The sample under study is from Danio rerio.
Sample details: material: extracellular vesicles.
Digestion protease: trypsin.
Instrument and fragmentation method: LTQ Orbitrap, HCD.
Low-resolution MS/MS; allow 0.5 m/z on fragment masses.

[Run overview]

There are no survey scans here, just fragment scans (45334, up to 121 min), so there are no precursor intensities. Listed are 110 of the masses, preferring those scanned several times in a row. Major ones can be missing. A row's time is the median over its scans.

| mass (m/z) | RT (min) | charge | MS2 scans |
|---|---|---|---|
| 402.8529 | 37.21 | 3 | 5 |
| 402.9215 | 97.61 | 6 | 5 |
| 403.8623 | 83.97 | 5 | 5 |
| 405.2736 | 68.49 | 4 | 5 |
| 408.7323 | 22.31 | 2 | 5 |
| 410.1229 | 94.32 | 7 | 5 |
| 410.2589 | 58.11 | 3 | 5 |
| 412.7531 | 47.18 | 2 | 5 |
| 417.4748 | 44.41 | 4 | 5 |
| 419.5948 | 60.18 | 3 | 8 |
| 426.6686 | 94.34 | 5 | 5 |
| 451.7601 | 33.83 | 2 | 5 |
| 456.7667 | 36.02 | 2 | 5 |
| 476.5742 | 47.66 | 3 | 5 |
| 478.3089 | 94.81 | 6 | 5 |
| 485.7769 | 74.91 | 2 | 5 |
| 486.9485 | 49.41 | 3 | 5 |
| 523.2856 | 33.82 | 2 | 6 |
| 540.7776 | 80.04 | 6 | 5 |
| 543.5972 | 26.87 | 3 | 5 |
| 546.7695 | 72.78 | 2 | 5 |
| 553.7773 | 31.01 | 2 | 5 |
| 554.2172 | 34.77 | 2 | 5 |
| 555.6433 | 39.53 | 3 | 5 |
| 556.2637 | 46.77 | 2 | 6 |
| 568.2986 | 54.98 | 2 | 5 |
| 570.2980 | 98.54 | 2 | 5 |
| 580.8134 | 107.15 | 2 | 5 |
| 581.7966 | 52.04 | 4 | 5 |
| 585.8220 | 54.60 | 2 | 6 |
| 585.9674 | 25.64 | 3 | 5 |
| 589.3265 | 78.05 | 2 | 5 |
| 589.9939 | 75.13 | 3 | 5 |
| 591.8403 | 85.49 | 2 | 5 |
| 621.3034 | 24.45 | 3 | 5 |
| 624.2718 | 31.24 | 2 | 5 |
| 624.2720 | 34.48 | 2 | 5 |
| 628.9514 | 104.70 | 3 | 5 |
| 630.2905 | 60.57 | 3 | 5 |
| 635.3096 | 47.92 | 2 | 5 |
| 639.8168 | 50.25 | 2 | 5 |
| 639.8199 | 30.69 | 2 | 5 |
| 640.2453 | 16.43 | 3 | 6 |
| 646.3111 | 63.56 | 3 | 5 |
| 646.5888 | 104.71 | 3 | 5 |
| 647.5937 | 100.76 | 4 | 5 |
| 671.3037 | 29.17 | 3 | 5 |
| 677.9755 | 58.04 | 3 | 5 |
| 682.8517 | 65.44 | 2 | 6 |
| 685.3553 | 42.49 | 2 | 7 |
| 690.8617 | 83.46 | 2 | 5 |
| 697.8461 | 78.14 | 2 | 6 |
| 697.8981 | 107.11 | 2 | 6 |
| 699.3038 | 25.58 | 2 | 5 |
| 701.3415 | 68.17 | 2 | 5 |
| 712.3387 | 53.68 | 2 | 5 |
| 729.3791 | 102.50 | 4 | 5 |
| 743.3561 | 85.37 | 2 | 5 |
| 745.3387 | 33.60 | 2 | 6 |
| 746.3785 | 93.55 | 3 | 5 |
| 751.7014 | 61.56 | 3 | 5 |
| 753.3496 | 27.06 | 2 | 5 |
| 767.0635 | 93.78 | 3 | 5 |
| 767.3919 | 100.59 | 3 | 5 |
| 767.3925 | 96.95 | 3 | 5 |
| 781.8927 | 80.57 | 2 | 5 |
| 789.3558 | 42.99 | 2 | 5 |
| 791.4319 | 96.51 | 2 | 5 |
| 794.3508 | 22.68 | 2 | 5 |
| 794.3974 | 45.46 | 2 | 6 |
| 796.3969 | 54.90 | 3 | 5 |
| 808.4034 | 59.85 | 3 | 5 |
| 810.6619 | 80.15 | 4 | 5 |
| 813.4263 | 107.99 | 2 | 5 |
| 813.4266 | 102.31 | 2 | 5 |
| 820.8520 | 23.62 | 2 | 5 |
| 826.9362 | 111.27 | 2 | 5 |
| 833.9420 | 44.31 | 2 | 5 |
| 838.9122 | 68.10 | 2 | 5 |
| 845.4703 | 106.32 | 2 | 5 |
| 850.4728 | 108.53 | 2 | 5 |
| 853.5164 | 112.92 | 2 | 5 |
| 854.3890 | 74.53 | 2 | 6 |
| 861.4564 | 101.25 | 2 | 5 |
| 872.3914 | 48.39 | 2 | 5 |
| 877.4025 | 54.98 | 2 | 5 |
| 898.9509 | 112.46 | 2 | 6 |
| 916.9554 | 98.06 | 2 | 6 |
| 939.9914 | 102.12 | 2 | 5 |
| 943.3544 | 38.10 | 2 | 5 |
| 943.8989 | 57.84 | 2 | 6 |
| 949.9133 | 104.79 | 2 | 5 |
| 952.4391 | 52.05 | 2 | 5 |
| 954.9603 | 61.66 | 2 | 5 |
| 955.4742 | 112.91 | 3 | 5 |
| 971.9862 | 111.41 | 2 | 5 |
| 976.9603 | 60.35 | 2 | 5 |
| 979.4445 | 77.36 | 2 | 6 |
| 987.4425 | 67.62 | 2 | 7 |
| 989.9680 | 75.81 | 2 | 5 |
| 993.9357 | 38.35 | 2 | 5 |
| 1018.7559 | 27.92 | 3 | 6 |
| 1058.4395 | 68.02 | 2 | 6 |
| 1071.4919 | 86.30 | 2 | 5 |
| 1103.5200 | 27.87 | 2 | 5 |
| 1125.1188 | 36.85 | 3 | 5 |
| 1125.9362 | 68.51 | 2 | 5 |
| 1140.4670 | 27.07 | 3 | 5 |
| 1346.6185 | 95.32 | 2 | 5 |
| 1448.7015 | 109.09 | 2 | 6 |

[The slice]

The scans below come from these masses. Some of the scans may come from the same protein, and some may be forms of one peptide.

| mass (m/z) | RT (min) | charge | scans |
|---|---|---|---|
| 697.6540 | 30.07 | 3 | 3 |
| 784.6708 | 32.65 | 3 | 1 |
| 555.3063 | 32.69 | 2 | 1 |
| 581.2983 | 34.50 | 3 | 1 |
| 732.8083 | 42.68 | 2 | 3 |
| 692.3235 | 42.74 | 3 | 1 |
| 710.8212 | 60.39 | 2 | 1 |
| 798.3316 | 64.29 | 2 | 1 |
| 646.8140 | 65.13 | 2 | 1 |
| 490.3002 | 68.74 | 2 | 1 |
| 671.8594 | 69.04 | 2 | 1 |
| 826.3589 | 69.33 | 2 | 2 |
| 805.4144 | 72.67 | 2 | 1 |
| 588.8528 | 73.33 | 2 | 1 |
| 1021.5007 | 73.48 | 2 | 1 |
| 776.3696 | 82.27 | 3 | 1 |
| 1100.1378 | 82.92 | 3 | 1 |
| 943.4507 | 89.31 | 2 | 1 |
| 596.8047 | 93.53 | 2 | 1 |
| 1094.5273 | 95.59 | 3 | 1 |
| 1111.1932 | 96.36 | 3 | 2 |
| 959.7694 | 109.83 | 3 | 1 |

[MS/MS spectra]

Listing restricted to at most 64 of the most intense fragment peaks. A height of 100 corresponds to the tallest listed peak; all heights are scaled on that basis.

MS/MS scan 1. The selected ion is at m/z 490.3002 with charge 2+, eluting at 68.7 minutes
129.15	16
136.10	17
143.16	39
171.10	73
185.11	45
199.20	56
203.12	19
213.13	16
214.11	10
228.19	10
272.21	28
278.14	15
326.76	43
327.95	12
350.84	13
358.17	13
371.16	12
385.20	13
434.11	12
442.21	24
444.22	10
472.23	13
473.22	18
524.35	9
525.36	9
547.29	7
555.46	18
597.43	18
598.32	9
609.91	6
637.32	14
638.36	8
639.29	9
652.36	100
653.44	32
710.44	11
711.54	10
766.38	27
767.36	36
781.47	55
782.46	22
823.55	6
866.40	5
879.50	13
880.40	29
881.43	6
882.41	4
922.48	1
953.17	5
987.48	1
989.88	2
Peptide call: VVEPLGLPR (almost certain, 99%)
From: Monocarboxylate transporter 8 (slc16a2, G8XYX6)
Peak assignments: 171.10 is a2, 199.20 is b2, 272.21 is y2, 278.14 is y5^2, 326.76 is y6^2, 385.20 is y3, 442.21 is y4, 555.46 is y5, 652.36 is y6, 653.44 is y6+i, 781.47 is y7, 782.46 is y7+i, 880.40 is y8, 881.43 is y8+i

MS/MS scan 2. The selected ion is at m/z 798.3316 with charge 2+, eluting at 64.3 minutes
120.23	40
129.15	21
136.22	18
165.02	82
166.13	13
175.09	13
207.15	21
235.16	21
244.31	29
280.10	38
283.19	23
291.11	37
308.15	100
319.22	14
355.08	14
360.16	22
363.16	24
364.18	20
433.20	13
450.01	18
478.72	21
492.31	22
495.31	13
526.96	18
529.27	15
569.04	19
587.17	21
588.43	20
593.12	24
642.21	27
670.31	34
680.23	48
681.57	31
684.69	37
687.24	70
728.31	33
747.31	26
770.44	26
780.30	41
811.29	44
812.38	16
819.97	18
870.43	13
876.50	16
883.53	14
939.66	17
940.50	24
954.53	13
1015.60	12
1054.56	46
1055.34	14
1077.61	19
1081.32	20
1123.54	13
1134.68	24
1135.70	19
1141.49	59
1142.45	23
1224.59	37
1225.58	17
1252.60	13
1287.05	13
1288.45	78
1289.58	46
Peptide call: FC(+57.02)FSNEMSTM(+15.99)TPK (almost certain, 99%)
From: Transmembrane emp24 domain-containing protein 2 isoform X1 (tmed2, A0A8M9Q5S5)
Peak assignments: 129.15 is y1-18, 244.31 is y2, 280.10 is a2, 308.15 is b2, 492.31 is y4, 593.12 is y5, 680.23 is y6, 811.29 is y7, 812.38 is y7+i, 940.50 is y8, 1054.56 is y9, 1123.54 is y10-18, 1141.49 is y10, 1142.45 is y10+i, 1288.45 is y11, 1289.58 is y11+i

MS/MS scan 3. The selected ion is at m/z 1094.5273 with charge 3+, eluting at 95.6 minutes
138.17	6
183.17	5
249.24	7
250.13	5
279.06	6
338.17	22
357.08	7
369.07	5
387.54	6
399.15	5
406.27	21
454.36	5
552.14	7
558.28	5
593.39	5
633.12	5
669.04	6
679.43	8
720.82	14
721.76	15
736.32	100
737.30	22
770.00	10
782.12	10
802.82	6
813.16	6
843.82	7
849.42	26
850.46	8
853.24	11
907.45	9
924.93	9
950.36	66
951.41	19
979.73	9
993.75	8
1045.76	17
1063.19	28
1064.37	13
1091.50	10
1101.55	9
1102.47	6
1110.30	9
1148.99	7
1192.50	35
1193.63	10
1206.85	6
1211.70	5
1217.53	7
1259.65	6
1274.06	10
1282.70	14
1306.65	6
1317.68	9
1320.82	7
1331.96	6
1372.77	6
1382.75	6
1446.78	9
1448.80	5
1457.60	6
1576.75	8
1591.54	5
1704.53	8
Peptide call: LYELTVERSPEEEEEQQEITLPSVDYR (almost certain, 99%)
From: Lectin, mannose-binding 2-like b (lman2lb, Q08C89)
Peak assignments: 249.24 is a2, 338.17 is y2, 406.27 is b3, 552.14 is y4, 736.32 is y6, 737.30 is y6+i, 843.82 is b14-18^2, 849.42 is y7, 850.46 is y7+i, 853.24 is b14^2, 950.36 is y8, 951.41 is y8+i, 1045.76 is b17^2, 1091.50 is b9, 1110.30 is b18^2, 1192.50 is y10, 1193.63 is y10+i, 1274.06 is b21^2, 1317.68 is b11, 1320.82 is y11, 1331.96 is y22^2, 1446.78 is b12, 1448.80 is y12, 1704.53 is b14

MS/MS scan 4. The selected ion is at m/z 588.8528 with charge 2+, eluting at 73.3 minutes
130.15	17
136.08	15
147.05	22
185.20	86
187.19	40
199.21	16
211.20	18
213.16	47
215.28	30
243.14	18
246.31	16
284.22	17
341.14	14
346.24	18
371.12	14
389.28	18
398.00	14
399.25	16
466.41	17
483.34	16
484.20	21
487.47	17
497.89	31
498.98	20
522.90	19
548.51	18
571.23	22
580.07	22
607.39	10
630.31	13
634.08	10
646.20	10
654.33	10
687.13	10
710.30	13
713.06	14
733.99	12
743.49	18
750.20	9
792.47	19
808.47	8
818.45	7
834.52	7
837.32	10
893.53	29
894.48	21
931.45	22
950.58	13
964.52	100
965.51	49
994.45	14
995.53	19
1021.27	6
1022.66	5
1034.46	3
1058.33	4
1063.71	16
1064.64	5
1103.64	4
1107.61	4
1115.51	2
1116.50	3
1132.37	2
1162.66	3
Peptide call: LVATGQFTIVK (almost certain, 99%)
From: Synaptophysin b (sypb, B0S6H6)
Peak assignments: 130.15 is y1-17, 147.05 is y1, 185.20 is a2, 213.16 is b2, 246.31 is y2, 284.22 is b3, 580.07 is precursor-18^2, 607.39 is y5, 792.47 is y7, 818.45 is b8, 893.53 is y8, 894.48 is y8+i, 931.45 is b9, 964.52 is y9, 965.51 is y9+i, 1063.71 is y10, 1064.64 is y10+i

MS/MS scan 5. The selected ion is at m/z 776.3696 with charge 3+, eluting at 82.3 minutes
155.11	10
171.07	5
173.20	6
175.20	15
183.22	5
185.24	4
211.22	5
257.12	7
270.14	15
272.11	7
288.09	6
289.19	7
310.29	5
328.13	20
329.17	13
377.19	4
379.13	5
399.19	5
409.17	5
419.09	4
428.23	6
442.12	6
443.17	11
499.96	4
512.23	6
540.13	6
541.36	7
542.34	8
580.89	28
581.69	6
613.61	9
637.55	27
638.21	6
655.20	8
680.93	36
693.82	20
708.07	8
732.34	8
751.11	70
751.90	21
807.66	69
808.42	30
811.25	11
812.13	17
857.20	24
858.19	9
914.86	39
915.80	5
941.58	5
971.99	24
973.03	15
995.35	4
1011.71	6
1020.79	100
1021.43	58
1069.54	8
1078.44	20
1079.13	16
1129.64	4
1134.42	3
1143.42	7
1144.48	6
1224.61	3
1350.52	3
Peptide call: ATDPDDVINLIPAC(+57.02)EREENR (almost certain, 99%)
From: Synaptophysin b (sypb, B0S6H6)
Peak assignments: 155.11 is b2-18, 173.20 is b2, 175.20 is y1, 270.14 is b3-18, 272.11 is y2-17, 288.09 is b3, 289.19 is y2, 580.89 is y9^2, 637.55 is y10^2, 680.93 is y17^3, 693.82 is y11^2, 751.11 is y12^2, 807.66 is y13^2, 857.20 is y14^2, 914.86 is y15^2, 941.58 is b9, 971.99 is y16^2, 1020.79 is y17^2, 1078.44 is y18^2, 1143.42 is y9-17, 1144.48 is y9-17+i

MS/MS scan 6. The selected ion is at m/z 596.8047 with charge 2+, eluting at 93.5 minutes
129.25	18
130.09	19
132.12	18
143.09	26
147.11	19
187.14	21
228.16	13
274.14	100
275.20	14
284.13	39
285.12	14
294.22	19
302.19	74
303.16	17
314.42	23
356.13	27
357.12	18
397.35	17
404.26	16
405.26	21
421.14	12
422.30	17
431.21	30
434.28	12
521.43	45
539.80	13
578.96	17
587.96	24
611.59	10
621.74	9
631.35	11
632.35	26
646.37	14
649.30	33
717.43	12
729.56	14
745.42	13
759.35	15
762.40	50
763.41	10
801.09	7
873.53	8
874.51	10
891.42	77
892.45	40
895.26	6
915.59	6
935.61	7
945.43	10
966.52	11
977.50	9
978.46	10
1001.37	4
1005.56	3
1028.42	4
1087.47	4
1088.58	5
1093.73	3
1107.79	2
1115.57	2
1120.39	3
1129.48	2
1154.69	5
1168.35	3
Peptide call: DWELQVQFK (almost certain, 99%)
From: Lectin, mannose-binding 2-like b (lman2lb, Q08C89)
Peak assignments: 129.25 is y1-18, 130.09 is y1-17, 147.11 is y1, 274.14 is a2, 284.13 is b2-18, 294.22 is y2, 302.19 is b2, 404.26 is y3-18, 405.26 is y3-17, 422.30 is y3, 431.21 is b3, 521.43 is y4, 587.96 is precursor-18^2, 632.35 is y5-17, 649.30 is y5, 745.42 is y6-17, 762.40 is y6, 763.41 is y6+i, 873.53 is y7-18, 874.51 is y7-17, 891.42 is y7, 892.45 is y7+i, 1028.42 is b8-18

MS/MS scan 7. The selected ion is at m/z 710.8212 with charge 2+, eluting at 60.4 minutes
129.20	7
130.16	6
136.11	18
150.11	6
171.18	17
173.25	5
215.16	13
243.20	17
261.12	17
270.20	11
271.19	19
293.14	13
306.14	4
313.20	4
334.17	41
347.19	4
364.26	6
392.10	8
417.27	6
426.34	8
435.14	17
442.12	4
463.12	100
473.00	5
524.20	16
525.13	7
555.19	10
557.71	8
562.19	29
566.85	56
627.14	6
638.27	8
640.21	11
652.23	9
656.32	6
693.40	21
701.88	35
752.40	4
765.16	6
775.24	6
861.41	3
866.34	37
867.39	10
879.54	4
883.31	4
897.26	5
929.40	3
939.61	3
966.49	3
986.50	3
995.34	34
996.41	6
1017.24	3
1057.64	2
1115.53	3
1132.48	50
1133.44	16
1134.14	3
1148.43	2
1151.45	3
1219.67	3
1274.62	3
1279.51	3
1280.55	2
Peptide call: (+42.01)-VFHETLQC(+57.02)C(+57.02)GK (more likely than not, 65%)
From: Tetraspanin (cd81a, Q6PFU1), if the peptide is right
Peak assignments: 261.12 is a2, 271.19 is b2-18, 347.19 is y3-17, 364.26 is y3, 426.34 is b3, 524.20 is y4, 525.13 is y4+i, 555.19 is b4, 557.71 is y9-18^2, 566.85 is y9^2, 638.27 is b5-18, 640.21 is y10^2, 652.23 is y5, 656.32 is b5, 701.88 is precursor-18^2, 866.34 is y7, 867.39 is y7+i, 879.54 is b7-18, 995.34 is y8, 996.41 is y8+i, 1132.48 is y9, 1133.44 is y9+i, 1274.62 is b10, 1279.51 is y10, 1280.55 is y10+i

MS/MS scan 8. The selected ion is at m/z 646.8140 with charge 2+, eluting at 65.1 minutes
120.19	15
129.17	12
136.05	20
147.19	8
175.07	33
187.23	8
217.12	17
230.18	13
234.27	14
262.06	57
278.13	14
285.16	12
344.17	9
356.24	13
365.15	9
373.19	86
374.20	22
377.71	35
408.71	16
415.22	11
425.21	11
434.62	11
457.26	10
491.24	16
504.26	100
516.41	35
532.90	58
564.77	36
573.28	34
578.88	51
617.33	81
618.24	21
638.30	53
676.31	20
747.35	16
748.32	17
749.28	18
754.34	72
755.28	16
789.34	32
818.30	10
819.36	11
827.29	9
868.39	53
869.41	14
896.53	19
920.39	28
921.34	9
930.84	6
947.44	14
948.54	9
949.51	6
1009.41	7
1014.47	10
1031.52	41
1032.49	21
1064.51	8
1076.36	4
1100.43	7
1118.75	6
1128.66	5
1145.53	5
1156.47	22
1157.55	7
Peptide call: FNYNHLMPTR (almost certain, 99%)
From: Large ribosomal subunit protein eL27 (rpl27, Q7ZV82)
Peak assignments: 136.05 is Y immonium, 175.07 is y1, 262.06 is b2, 356.24 is y3-17, 373.19 is y3, 374.20 is y3+i, 377.71 is y6^2, 425.21 is b3, 434.62 is y7^2, 504.26 is y4, 516.41 is y8^2, 573.28 is y9^2, 617.33 is y5, 618.24 is y5+i, 676.31 is b5, 754.34 is y6, 755.28 is y6+i, 789.34 is b6, 868.39 is y7, 869.41 is y7+i, 920.39 is b7, 921.34 is b7+i, 1014.47 is y8-17, 1031.52 is y8, 1032.49 is y8+i, 1100.43 is b9-18, 1145.53 is y9

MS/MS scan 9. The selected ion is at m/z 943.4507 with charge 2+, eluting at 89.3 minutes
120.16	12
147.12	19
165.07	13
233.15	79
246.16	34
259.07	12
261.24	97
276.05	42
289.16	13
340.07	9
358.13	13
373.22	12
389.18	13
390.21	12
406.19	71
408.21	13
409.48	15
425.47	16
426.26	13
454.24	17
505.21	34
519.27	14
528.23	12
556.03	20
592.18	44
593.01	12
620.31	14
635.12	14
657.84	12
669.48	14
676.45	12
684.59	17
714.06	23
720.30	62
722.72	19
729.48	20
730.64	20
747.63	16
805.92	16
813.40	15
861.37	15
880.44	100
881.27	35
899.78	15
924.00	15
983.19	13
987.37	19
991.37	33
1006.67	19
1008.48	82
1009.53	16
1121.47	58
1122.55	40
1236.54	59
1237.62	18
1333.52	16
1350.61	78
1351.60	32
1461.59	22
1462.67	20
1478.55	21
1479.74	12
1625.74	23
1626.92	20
Peptide call: FLFQNDLQC(+57.02)QSVC(+57.02)VK (almost certain, 99%)
From: Transmembrane 9 superfamily member (tm9sf2, Q7ZUF5)
Peak assignments: 147.12 is y1, 233.15 is a2, 246.16 is y2, 261.24 is b2, 389.18 is y3-17, 406.19 is y3, 408.21 is b3, 505.21 is y4, 519.27 is b4-17, 592.18 is y5, 593.01 is y5+i, 720.30 is y6, 813.40 is y13^2, 861.37 is b7-17, 880.44 is y7, 881.27 is y7+i, 991.37 is y8-17, 1008.48 is y8, 1009.53 is y8+i, 1121.47 is y9, 1122.55 is y9+i, 1236.54 is y10, 1237.62 is y10+i, 1333.52 is y11-17, 1350.61 is y11, 1351.60 is y11+i, 1461.59 is y12-17, 1478.55 is y12, 1479.74 is y12+i, 1625.74 is y13, 1626.92 is y13+i

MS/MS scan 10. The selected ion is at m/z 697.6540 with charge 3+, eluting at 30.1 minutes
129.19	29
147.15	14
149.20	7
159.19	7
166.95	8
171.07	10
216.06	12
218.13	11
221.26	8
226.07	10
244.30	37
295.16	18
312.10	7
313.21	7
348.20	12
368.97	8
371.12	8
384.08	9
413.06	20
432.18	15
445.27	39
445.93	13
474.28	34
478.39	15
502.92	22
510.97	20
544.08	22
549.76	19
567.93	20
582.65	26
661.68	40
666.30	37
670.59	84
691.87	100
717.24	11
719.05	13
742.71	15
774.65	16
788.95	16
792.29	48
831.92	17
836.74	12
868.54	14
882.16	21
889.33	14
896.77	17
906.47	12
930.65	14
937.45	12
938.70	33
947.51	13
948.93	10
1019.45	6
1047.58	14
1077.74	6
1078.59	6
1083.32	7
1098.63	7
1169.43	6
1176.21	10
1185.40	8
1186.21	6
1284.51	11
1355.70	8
Peptide call: QSNVDKPDC(+57.02)TGPPM(+15.99)SLSNK (almost certain, 99%)
From: Transmembrane 9 superfamily member (tm9sf2, Q7ZUF5)
Peak assignments: 129.19 is y1-18, 147.15 is y1, 216.06 is b2, 312.10 is b3-18, 348.20 is y3, 445.27 is y8^2, 544.08 is b5, 661.68 is y12^2, 691.87 is precursor-18^3, 774.65 is y14^2, 792.29 is y7, 831.92 is y15^2, 889.33 is y8, 938.70 is y17^2, 1047.58 is y10, 1185.40 is b11-17, 1186.21 is b11-17+i

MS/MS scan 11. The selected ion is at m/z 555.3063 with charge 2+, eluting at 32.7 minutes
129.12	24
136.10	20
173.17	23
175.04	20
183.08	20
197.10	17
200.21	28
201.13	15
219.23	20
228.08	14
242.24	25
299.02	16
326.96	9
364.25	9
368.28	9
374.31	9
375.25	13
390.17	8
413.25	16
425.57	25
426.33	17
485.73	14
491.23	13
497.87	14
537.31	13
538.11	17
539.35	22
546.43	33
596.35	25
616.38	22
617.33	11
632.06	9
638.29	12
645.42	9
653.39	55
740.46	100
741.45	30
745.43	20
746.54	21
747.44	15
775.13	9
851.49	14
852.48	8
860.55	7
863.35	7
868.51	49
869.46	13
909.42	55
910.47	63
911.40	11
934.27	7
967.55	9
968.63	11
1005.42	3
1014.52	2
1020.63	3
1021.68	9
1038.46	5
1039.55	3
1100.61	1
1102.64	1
Peptide call: AAVQSGGPGPLR (almost certain, 99%)
From: Zona pellucida sperm-binding protein 3 isoform X1 (LOC137489883, A0AC58JMW9)
Peak assignments: 175.04 is y1, 242.24 is b3, 368.28 is y3-17, 539.35 is y5, 546.43 is precursor-18^2, 596.35 is y6, 653.39 is y7, 740.46 is y8, 741.45 is y8+i, 851.49 is y9-17, 852.48 is y9-17+i, 868.51 is y9, 869.46 is y9+i, 967.55 is y10, 1020.63 is y11-18, 1038.46 is y11, 1039.55 is y11+i

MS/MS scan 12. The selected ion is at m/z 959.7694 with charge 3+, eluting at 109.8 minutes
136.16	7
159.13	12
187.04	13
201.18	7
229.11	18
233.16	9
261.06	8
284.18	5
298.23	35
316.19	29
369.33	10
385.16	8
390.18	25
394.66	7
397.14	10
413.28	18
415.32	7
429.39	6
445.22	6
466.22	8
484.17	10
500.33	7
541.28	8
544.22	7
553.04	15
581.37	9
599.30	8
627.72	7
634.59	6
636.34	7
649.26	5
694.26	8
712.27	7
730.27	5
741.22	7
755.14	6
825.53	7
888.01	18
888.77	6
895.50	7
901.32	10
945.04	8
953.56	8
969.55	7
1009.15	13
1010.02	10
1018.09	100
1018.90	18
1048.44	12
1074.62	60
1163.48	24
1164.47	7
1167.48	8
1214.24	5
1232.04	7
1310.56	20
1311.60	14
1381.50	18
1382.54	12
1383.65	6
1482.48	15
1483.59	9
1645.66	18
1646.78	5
Peptide call: LDSVESVLPYEYTAFDFC(+57.02)AEQHEK (almost certain, 99%)
From: Transmembrane 9 superfamily member (tm9sf2, Q7ZUF5)
Peak assignments: 136.16 is Y immonium, 201.18 is a2, 229.11 is b2, 298.23 is b3-18, 316.19 is b3, 397.14 is b4-18, 413.28 is y3, 415.32 is b4, 541.28 is y4, 544.22 is b5, 712.27 is b7-18, 730.27 is b7, 741.22 is y6, 825.53 is b8-18, 888.01 is y14^2, 901.32 is y7, 969.55 is y15^2, 1009.15 is y16-18^2, 1018.09 is y16^2, 1048.44 is y8, 1074.62 is y17^2, 1163.48 is y9, 1164.47 is y9+i, 1167.48 is y19^2, 1232.04 is y20^2, 1310.56 is y10, 1311.60 is y10+i, 1381.50 is y11, 1482.48 is y12, 1483.59 is y12+i, 1645.66 is y13, 1646.78 is y13+i

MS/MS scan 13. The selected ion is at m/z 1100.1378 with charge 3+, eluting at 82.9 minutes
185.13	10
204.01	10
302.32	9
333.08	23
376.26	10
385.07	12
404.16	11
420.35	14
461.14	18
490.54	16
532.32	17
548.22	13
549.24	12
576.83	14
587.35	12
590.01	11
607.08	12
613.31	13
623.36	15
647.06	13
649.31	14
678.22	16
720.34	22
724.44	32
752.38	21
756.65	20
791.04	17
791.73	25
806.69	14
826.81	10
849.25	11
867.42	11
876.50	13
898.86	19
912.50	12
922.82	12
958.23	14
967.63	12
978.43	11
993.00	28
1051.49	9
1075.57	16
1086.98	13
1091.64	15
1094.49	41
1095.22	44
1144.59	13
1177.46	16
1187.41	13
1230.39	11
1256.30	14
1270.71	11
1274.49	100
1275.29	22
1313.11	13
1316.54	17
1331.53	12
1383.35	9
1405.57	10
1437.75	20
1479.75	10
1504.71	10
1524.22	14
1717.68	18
Peptide call: (+42.01)-ANNSADHPPGNSVAEVDHEGDFGC(+57.02)TMMQLR (about even, 60%)
From: P-type Ca(2+) transporter (atp2b4, Q05AP2), if the peptide is right
Peak assignments: 678.22 is y5, 752.38 is b7 or b15^2, 849.25 is b8, 898.86 is y15^2, 978.43 is y8-18, 1091.64 is y19^2, 1094.49 is precursor-18^3, 1177.46 is y21^2, 1187.41 is b12-17, 1274.49 is y23^2, 1717.68 is b17

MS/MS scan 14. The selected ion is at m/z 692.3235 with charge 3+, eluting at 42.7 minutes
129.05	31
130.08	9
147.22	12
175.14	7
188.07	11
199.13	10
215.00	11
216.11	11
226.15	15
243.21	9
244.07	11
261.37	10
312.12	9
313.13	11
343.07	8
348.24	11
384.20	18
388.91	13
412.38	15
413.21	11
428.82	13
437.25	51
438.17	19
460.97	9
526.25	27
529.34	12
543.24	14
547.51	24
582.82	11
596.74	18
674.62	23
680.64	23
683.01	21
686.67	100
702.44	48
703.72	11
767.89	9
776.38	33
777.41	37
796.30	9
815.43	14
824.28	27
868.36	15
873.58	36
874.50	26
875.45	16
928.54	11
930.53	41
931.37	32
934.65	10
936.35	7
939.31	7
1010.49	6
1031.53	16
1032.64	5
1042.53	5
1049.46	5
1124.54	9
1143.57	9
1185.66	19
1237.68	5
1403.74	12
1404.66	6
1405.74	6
Relative to scan 10, the neutral mass is about 15.99 Da lighter. Shared peaks include scan 10's b2, y1 and y3. Moved by the same mass, divided by the ion's charge: scan 10's y7 to 776.38, y8^2 to 437.25, y10 to 1031.53, y15^2 to 824.28.
Peptide call: QSNVDKPDC(+57.02)TGPPMSLSNK (almost certain, 99%)
From: Transmembrane 9 superfamily member (tm9sf2, Q7ZUF5)
Peak assignments: 129.05 is y1-18, 147.22 is y1, 188.07 is a2, 199.13 is b2-17, 216.11 is b2, 243.21 is y2-18, 244.07 is y2-17, 261.37 is y2, 312.12 is b3-18, 313.13 is b3-17, 348.24 is y3, 388.91 is y7^2, 437.25 is y8^2, 526.25 is b5-18, 582.82 is y16^3, 596.74 is y11^2, 686.67 is precursor-18^3, 702.44 is y13^2, 776.38 is y7, 824.28 is y15^2, 873.58 is y8 or y16^2, 930.53 is y9 or y17^2, 1031.53 is y10, 1032.64 is y10+i, 1403.74 is y13, 1404.66 is y13+i

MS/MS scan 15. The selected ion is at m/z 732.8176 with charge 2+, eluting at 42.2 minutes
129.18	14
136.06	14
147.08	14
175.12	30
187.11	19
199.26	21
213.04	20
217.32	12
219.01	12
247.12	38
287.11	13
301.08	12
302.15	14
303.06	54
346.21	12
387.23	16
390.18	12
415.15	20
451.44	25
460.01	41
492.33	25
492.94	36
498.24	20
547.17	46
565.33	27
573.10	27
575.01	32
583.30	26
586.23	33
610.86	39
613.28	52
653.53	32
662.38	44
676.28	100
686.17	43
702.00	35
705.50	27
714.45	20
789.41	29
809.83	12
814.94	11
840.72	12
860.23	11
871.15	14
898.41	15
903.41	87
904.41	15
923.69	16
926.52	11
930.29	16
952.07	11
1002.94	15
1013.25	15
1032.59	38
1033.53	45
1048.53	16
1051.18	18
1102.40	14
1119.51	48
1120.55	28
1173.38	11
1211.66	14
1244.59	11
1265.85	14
Peptide call: MDVSENIEEDQR (almost certain, 99%)
From: Translocation protein SEC63 homolog (sec63, Q6DGY6)
Peak assignments: 175.12 is y1, 219.01 is a2, 247.12 is b2, 303.06 is y2, 346.21 is b3, 415.15 is b4-18, 547.17 is y4, 676.28 is y5 or b6, 789.41 is y6 or b7, 903.41 is y7, 904.41 is y7+i, 1032.59 is y8, 1119.51 is y9, 1120.55 is y9+i

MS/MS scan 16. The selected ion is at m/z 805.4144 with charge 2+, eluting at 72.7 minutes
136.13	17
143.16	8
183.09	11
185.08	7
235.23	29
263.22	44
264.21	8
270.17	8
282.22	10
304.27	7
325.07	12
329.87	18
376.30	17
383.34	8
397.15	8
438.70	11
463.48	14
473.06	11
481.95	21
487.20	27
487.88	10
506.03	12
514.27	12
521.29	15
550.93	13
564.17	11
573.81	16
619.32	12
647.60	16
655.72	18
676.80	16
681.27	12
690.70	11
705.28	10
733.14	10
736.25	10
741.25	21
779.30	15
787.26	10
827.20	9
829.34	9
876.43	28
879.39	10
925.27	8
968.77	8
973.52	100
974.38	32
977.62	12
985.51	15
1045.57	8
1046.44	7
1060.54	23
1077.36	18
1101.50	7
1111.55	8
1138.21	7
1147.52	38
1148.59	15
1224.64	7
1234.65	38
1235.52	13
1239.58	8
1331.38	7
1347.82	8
Peptide call: VYLSSSPPPLSSYGR (almost certain, 99%)
From: 5'-3' exonuclease PLD3 isoform X1 (pld7, E9QJQ5)
Peak assignments: 136.13 is Y immonium, 235.23 is a2, 263.22 is b2, 376.30 is b3, 438.70 is y8^2, 463.48 is b4, 487.20 is y9^2, 619.32 is b6-18, 779.30 is y7, 876.43 is y8, 973.52 is y9, 974.38 is y9+i, 1060.54 is y10, 1111.55 is b11-17, 1147.52 is y11, 1148.59 is y11+i, 1234.65 is y12, 1235.52 is y12+i, 1347.82 is y13

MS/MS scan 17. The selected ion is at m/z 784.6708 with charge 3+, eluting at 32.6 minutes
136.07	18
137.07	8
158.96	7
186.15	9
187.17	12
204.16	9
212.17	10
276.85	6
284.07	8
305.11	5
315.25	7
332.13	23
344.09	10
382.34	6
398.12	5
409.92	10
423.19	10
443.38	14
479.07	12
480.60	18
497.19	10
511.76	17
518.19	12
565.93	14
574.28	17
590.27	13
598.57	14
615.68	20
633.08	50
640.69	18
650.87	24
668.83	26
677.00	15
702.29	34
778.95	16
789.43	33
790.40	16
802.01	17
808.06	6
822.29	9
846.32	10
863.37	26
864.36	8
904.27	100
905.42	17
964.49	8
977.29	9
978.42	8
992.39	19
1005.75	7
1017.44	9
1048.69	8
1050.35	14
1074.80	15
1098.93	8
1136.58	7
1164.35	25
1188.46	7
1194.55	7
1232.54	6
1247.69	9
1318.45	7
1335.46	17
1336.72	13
Peptide call: GYRGENGEEGDNGLDGVDGEQGK (almost certain, 99%)
From: Collagen alpha-6(VI) chain (col6a4a, A0AB32TBZ3)
Peak assignments: 136.07 is Y immonium, 186.15 is y2-18, 204.16 is y2, 315.25 is y3-17, 332.13 is y3, 518.19 is y5, 633.08 is y6, 778.95 is precursor-18^3, 789.43 is y8, 790.40 is y8+i, 802.01 is b16-18^2, 846.32 is b8-17, 863.37 is b8, 864.36 is b8+i, 904.27 is y9, 905.42 is y9+i, 992.39 is b9, 1017.44 is y10, 1074.80 is b21^2, 1164.35 is b11, 1188.46 is y12, 1318.45 is b13-17, 1335.46 is b13

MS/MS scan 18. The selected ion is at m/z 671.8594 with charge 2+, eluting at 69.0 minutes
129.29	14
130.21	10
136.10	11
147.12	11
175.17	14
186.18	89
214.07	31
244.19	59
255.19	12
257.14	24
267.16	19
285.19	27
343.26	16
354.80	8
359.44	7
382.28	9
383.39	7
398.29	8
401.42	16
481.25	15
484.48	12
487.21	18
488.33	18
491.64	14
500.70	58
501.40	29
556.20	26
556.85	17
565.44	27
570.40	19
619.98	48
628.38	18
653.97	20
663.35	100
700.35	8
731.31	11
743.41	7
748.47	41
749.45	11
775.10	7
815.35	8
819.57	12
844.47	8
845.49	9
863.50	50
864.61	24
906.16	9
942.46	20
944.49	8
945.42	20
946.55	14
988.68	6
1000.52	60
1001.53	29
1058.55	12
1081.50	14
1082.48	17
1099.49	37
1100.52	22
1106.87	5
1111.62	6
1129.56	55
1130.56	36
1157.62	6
Peptide call: NVEHDTFVLIR (almost certain, 99%)
From: Lectin, mannose-binding 2-like b (lman2lb, Q08C89)
Peak assignments: 175.17 is y1, 186.18 is a2, 214.07 is b2, 343.26 is b3, 401.42 is y3, 500.70 is y8^2, 565.44 is y9^2, 748.47 is y6, 749.45 is y6+i, 815.35 is a7, 845.49 is y7-18, 863.50 is y7, 864.61 is y7+i, 942.46 is b8, 1000.52 is y8, 1001.53 is y8+i, 1111.62 is y9-18, 1129.56 is y9, 1130.56 is y9+i

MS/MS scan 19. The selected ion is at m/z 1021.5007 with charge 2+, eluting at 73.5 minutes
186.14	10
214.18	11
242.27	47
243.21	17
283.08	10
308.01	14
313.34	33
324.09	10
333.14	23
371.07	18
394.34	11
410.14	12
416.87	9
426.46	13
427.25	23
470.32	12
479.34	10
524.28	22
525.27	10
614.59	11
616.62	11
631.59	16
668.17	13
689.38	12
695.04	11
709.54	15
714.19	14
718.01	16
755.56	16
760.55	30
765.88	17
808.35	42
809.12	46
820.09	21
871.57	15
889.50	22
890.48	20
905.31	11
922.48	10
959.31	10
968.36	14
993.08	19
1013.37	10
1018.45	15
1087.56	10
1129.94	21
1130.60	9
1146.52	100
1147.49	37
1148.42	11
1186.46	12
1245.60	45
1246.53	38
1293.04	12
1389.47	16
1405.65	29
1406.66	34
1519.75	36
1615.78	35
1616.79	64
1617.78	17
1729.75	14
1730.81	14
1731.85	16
Peptide call: LQANPLC(+57.02)VQEEEQGLASR (almost certain, 99%)
From: Phosphoribosylformylglycinamidine synthase (pfas, Q5TZ72)
Peak assignments: 214.18 is a2, 242.27 is b2, 313.34 is b3, 333.14 is y3, 410.14 is b4-17, 427.25 is b4, 524.28 is b5, 525.27 is b5+i, 760.55 is y7, 808.35 is y14^2, 889.50 is y8, 1018.45 is y9, 1146.52 is y10, 1147.49 is y10+i, 1245.60 is y11, 1246.53 is y11+i, 1405.65 is y12, 1615.78 is y14, 1729.75 is y15, 1730.81 is y15+i

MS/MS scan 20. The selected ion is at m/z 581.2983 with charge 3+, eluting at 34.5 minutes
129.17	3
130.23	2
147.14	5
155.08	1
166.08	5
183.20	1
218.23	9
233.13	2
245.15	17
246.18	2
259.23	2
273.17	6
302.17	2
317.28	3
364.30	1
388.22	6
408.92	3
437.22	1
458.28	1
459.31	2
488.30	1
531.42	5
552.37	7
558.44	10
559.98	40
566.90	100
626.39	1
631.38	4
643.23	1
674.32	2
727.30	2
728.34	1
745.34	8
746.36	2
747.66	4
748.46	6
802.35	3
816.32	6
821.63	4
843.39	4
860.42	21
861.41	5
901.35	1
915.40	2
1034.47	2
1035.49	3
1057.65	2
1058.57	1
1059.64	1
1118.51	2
Peptide call: AERTESLKM(+15.99)AEAYVK (highly likely, 90%)
From: Villin-1 (vil1, F1QVU3)
Peak assignments: 129.17 is y1-18, 147.14 is y1, 558.44 is b10-18^2, 566.90 is b10^2

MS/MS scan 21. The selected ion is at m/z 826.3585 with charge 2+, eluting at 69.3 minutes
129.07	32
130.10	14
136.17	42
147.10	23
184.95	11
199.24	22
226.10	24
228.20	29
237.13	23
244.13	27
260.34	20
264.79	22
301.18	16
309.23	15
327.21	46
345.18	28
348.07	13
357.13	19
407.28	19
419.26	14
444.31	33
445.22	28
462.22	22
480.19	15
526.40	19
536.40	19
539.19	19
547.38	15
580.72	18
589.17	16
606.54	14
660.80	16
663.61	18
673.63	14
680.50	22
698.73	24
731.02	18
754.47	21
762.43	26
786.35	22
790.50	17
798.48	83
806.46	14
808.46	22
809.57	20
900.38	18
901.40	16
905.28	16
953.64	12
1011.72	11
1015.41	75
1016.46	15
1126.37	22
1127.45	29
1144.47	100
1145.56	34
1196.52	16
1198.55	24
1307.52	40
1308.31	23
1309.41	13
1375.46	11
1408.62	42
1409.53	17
Peptide call: ENTYEDNSYEFLK (almost certain, 99%)
From: Lectin, mannose-binding 2-like b (lman2lb, Q08C89)
Peak assignments: 129.07 is y1-18, 136.17 is Y immonium, 147.10 is y1, 226.10 is b2-18, 244.13 is b2, 260.34 is y2, 327.21 is b3-18, 345.18 is b3, 407.28 is y3, 480.19 is a4, 536.40 is y4, 786.35 is y6, 900.38 is y7, 1015.41 is y8, 1016.46 is y8+i, 1127.45 is y9-17, 1144.47 is y9, 1145.56 is y9+i, 1307.52 is y10, 1375.46 is b11-17, 1408.62 is y11, 1409.53 is y11+i

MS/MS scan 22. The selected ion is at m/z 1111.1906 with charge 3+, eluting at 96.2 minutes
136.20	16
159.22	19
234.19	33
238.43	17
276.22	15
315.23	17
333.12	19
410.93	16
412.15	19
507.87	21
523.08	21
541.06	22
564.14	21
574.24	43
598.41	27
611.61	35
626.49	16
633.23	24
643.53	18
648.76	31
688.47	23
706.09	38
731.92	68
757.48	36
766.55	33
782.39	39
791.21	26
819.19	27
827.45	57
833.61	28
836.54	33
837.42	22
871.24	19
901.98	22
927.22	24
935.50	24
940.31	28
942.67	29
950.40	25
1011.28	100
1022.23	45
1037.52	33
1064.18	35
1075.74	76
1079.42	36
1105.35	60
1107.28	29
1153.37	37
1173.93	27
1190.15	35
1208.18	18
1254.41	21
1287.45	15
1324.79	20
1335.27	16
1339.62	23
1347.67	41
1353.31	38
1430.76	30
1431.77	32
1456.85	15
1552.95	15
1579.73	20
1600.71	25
Peptide call: not identified

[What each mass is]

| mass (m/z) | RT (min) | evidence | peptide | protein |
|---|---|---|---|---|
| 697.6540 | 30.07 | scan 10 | QSNVDKPDC(+57.02)TGPPM(+15.99)SLSNK | tm9sf2 |
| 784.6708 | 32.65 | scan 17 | GYRGENGEEGDNGLDGVDGEQGK | col6a4a |
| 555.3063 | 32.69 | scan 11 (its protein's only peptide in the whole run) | AAVQSGGPGPLR | Zona pellucida sperm-binding protein 3 isoform X1 (A0AC58JMW9) (rests on one peptide) |
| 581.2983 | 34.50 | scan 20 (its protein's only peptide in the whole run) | AERTESLKM(+15.99)AEAYVK | vil1 (rests on one peptide) |
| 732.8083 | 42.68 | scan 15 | MDVSENIEEDQR | sec63 |
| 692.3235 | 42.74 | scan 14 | QSNVDKPDC(+57.02)TGPPMSLSNK | tm9sf2 |
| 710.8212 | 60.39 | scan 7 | (+42.01)-VFHETLQC(+57.02)C(+57.02)GK (uncertain) | cd81a, if the peptide is right |
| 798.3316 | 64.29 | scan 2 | FC(+57.02)FSNEMSTM(+15.99)TPK | tmed2 |
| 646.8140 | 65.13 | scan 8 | FNYNHLMPTR | rpl27 |
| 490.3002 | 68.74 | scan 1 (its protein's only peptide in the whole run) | VVEPLGLPR | slc16a2 (rests on one peptide) |
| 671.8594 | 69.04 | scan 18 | NVEHDTFVLIR | lman2lb |
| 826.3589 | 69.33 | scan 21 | ENTYEDNSYEFLK | lman2lb |
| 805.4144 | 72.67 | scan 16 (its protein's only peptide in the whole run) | VYLSSSPPPLSSYGR | pld7 (rests on one peptide) |
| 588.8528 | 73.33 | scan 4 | LVATGQFTIVK | sypb |
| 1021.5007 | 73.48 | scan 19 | LQANPLC(+57.02)VQEEEQGLASR | pfas |
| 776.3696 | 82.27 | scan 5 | ATDPDDVINLIPAC(+57.02)EREENR | sypb |
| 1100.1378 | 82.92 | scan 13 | (+42.01)-ANNSADHPPGNSVAEVDHEGDFGC(+57.02)TMMQLR (uncertain) | atp2b4, if the peptide is right |
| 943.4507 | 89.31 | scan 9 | FLFQNDLQC(+57.02)QSVC(+57.02)VK | tm9sf2 |
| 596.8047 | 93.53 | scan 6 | DWELQVQFK | lman2lb |
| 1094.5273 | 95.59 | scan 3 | LYELTVERSPEEEEEQQEITLPSVDYR | lman2lb |
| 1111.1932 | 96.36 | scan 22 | unknown | - |
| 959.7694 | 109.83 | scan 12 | LDSVESVLPYEYTAFDFC(+57.02)AEQHEK | tm9sf2 |

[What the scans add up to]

- Scans 3, 6, 18 and 21: 4 peptides of Lectin, mannose-binding 2-like b (lman2lb, Q08C89). These scans cover residues 46-58, 114-122, 212-222 and 277-303 of its 354 residues.
- Scans 4 and 5: 2 peptides of Synaptophysin b (sypb, B0S6H6). These scans cover residues 7-17 and 165-184 of its 297 residues.
- Scans 9, 10, 12 and 14: 3 peptides of Transmembrane 9 superfamily member (tm9sf2, Q7ZUF5). These scans cover residues 62-85, 107-121 and 237-255 of its 658 residues.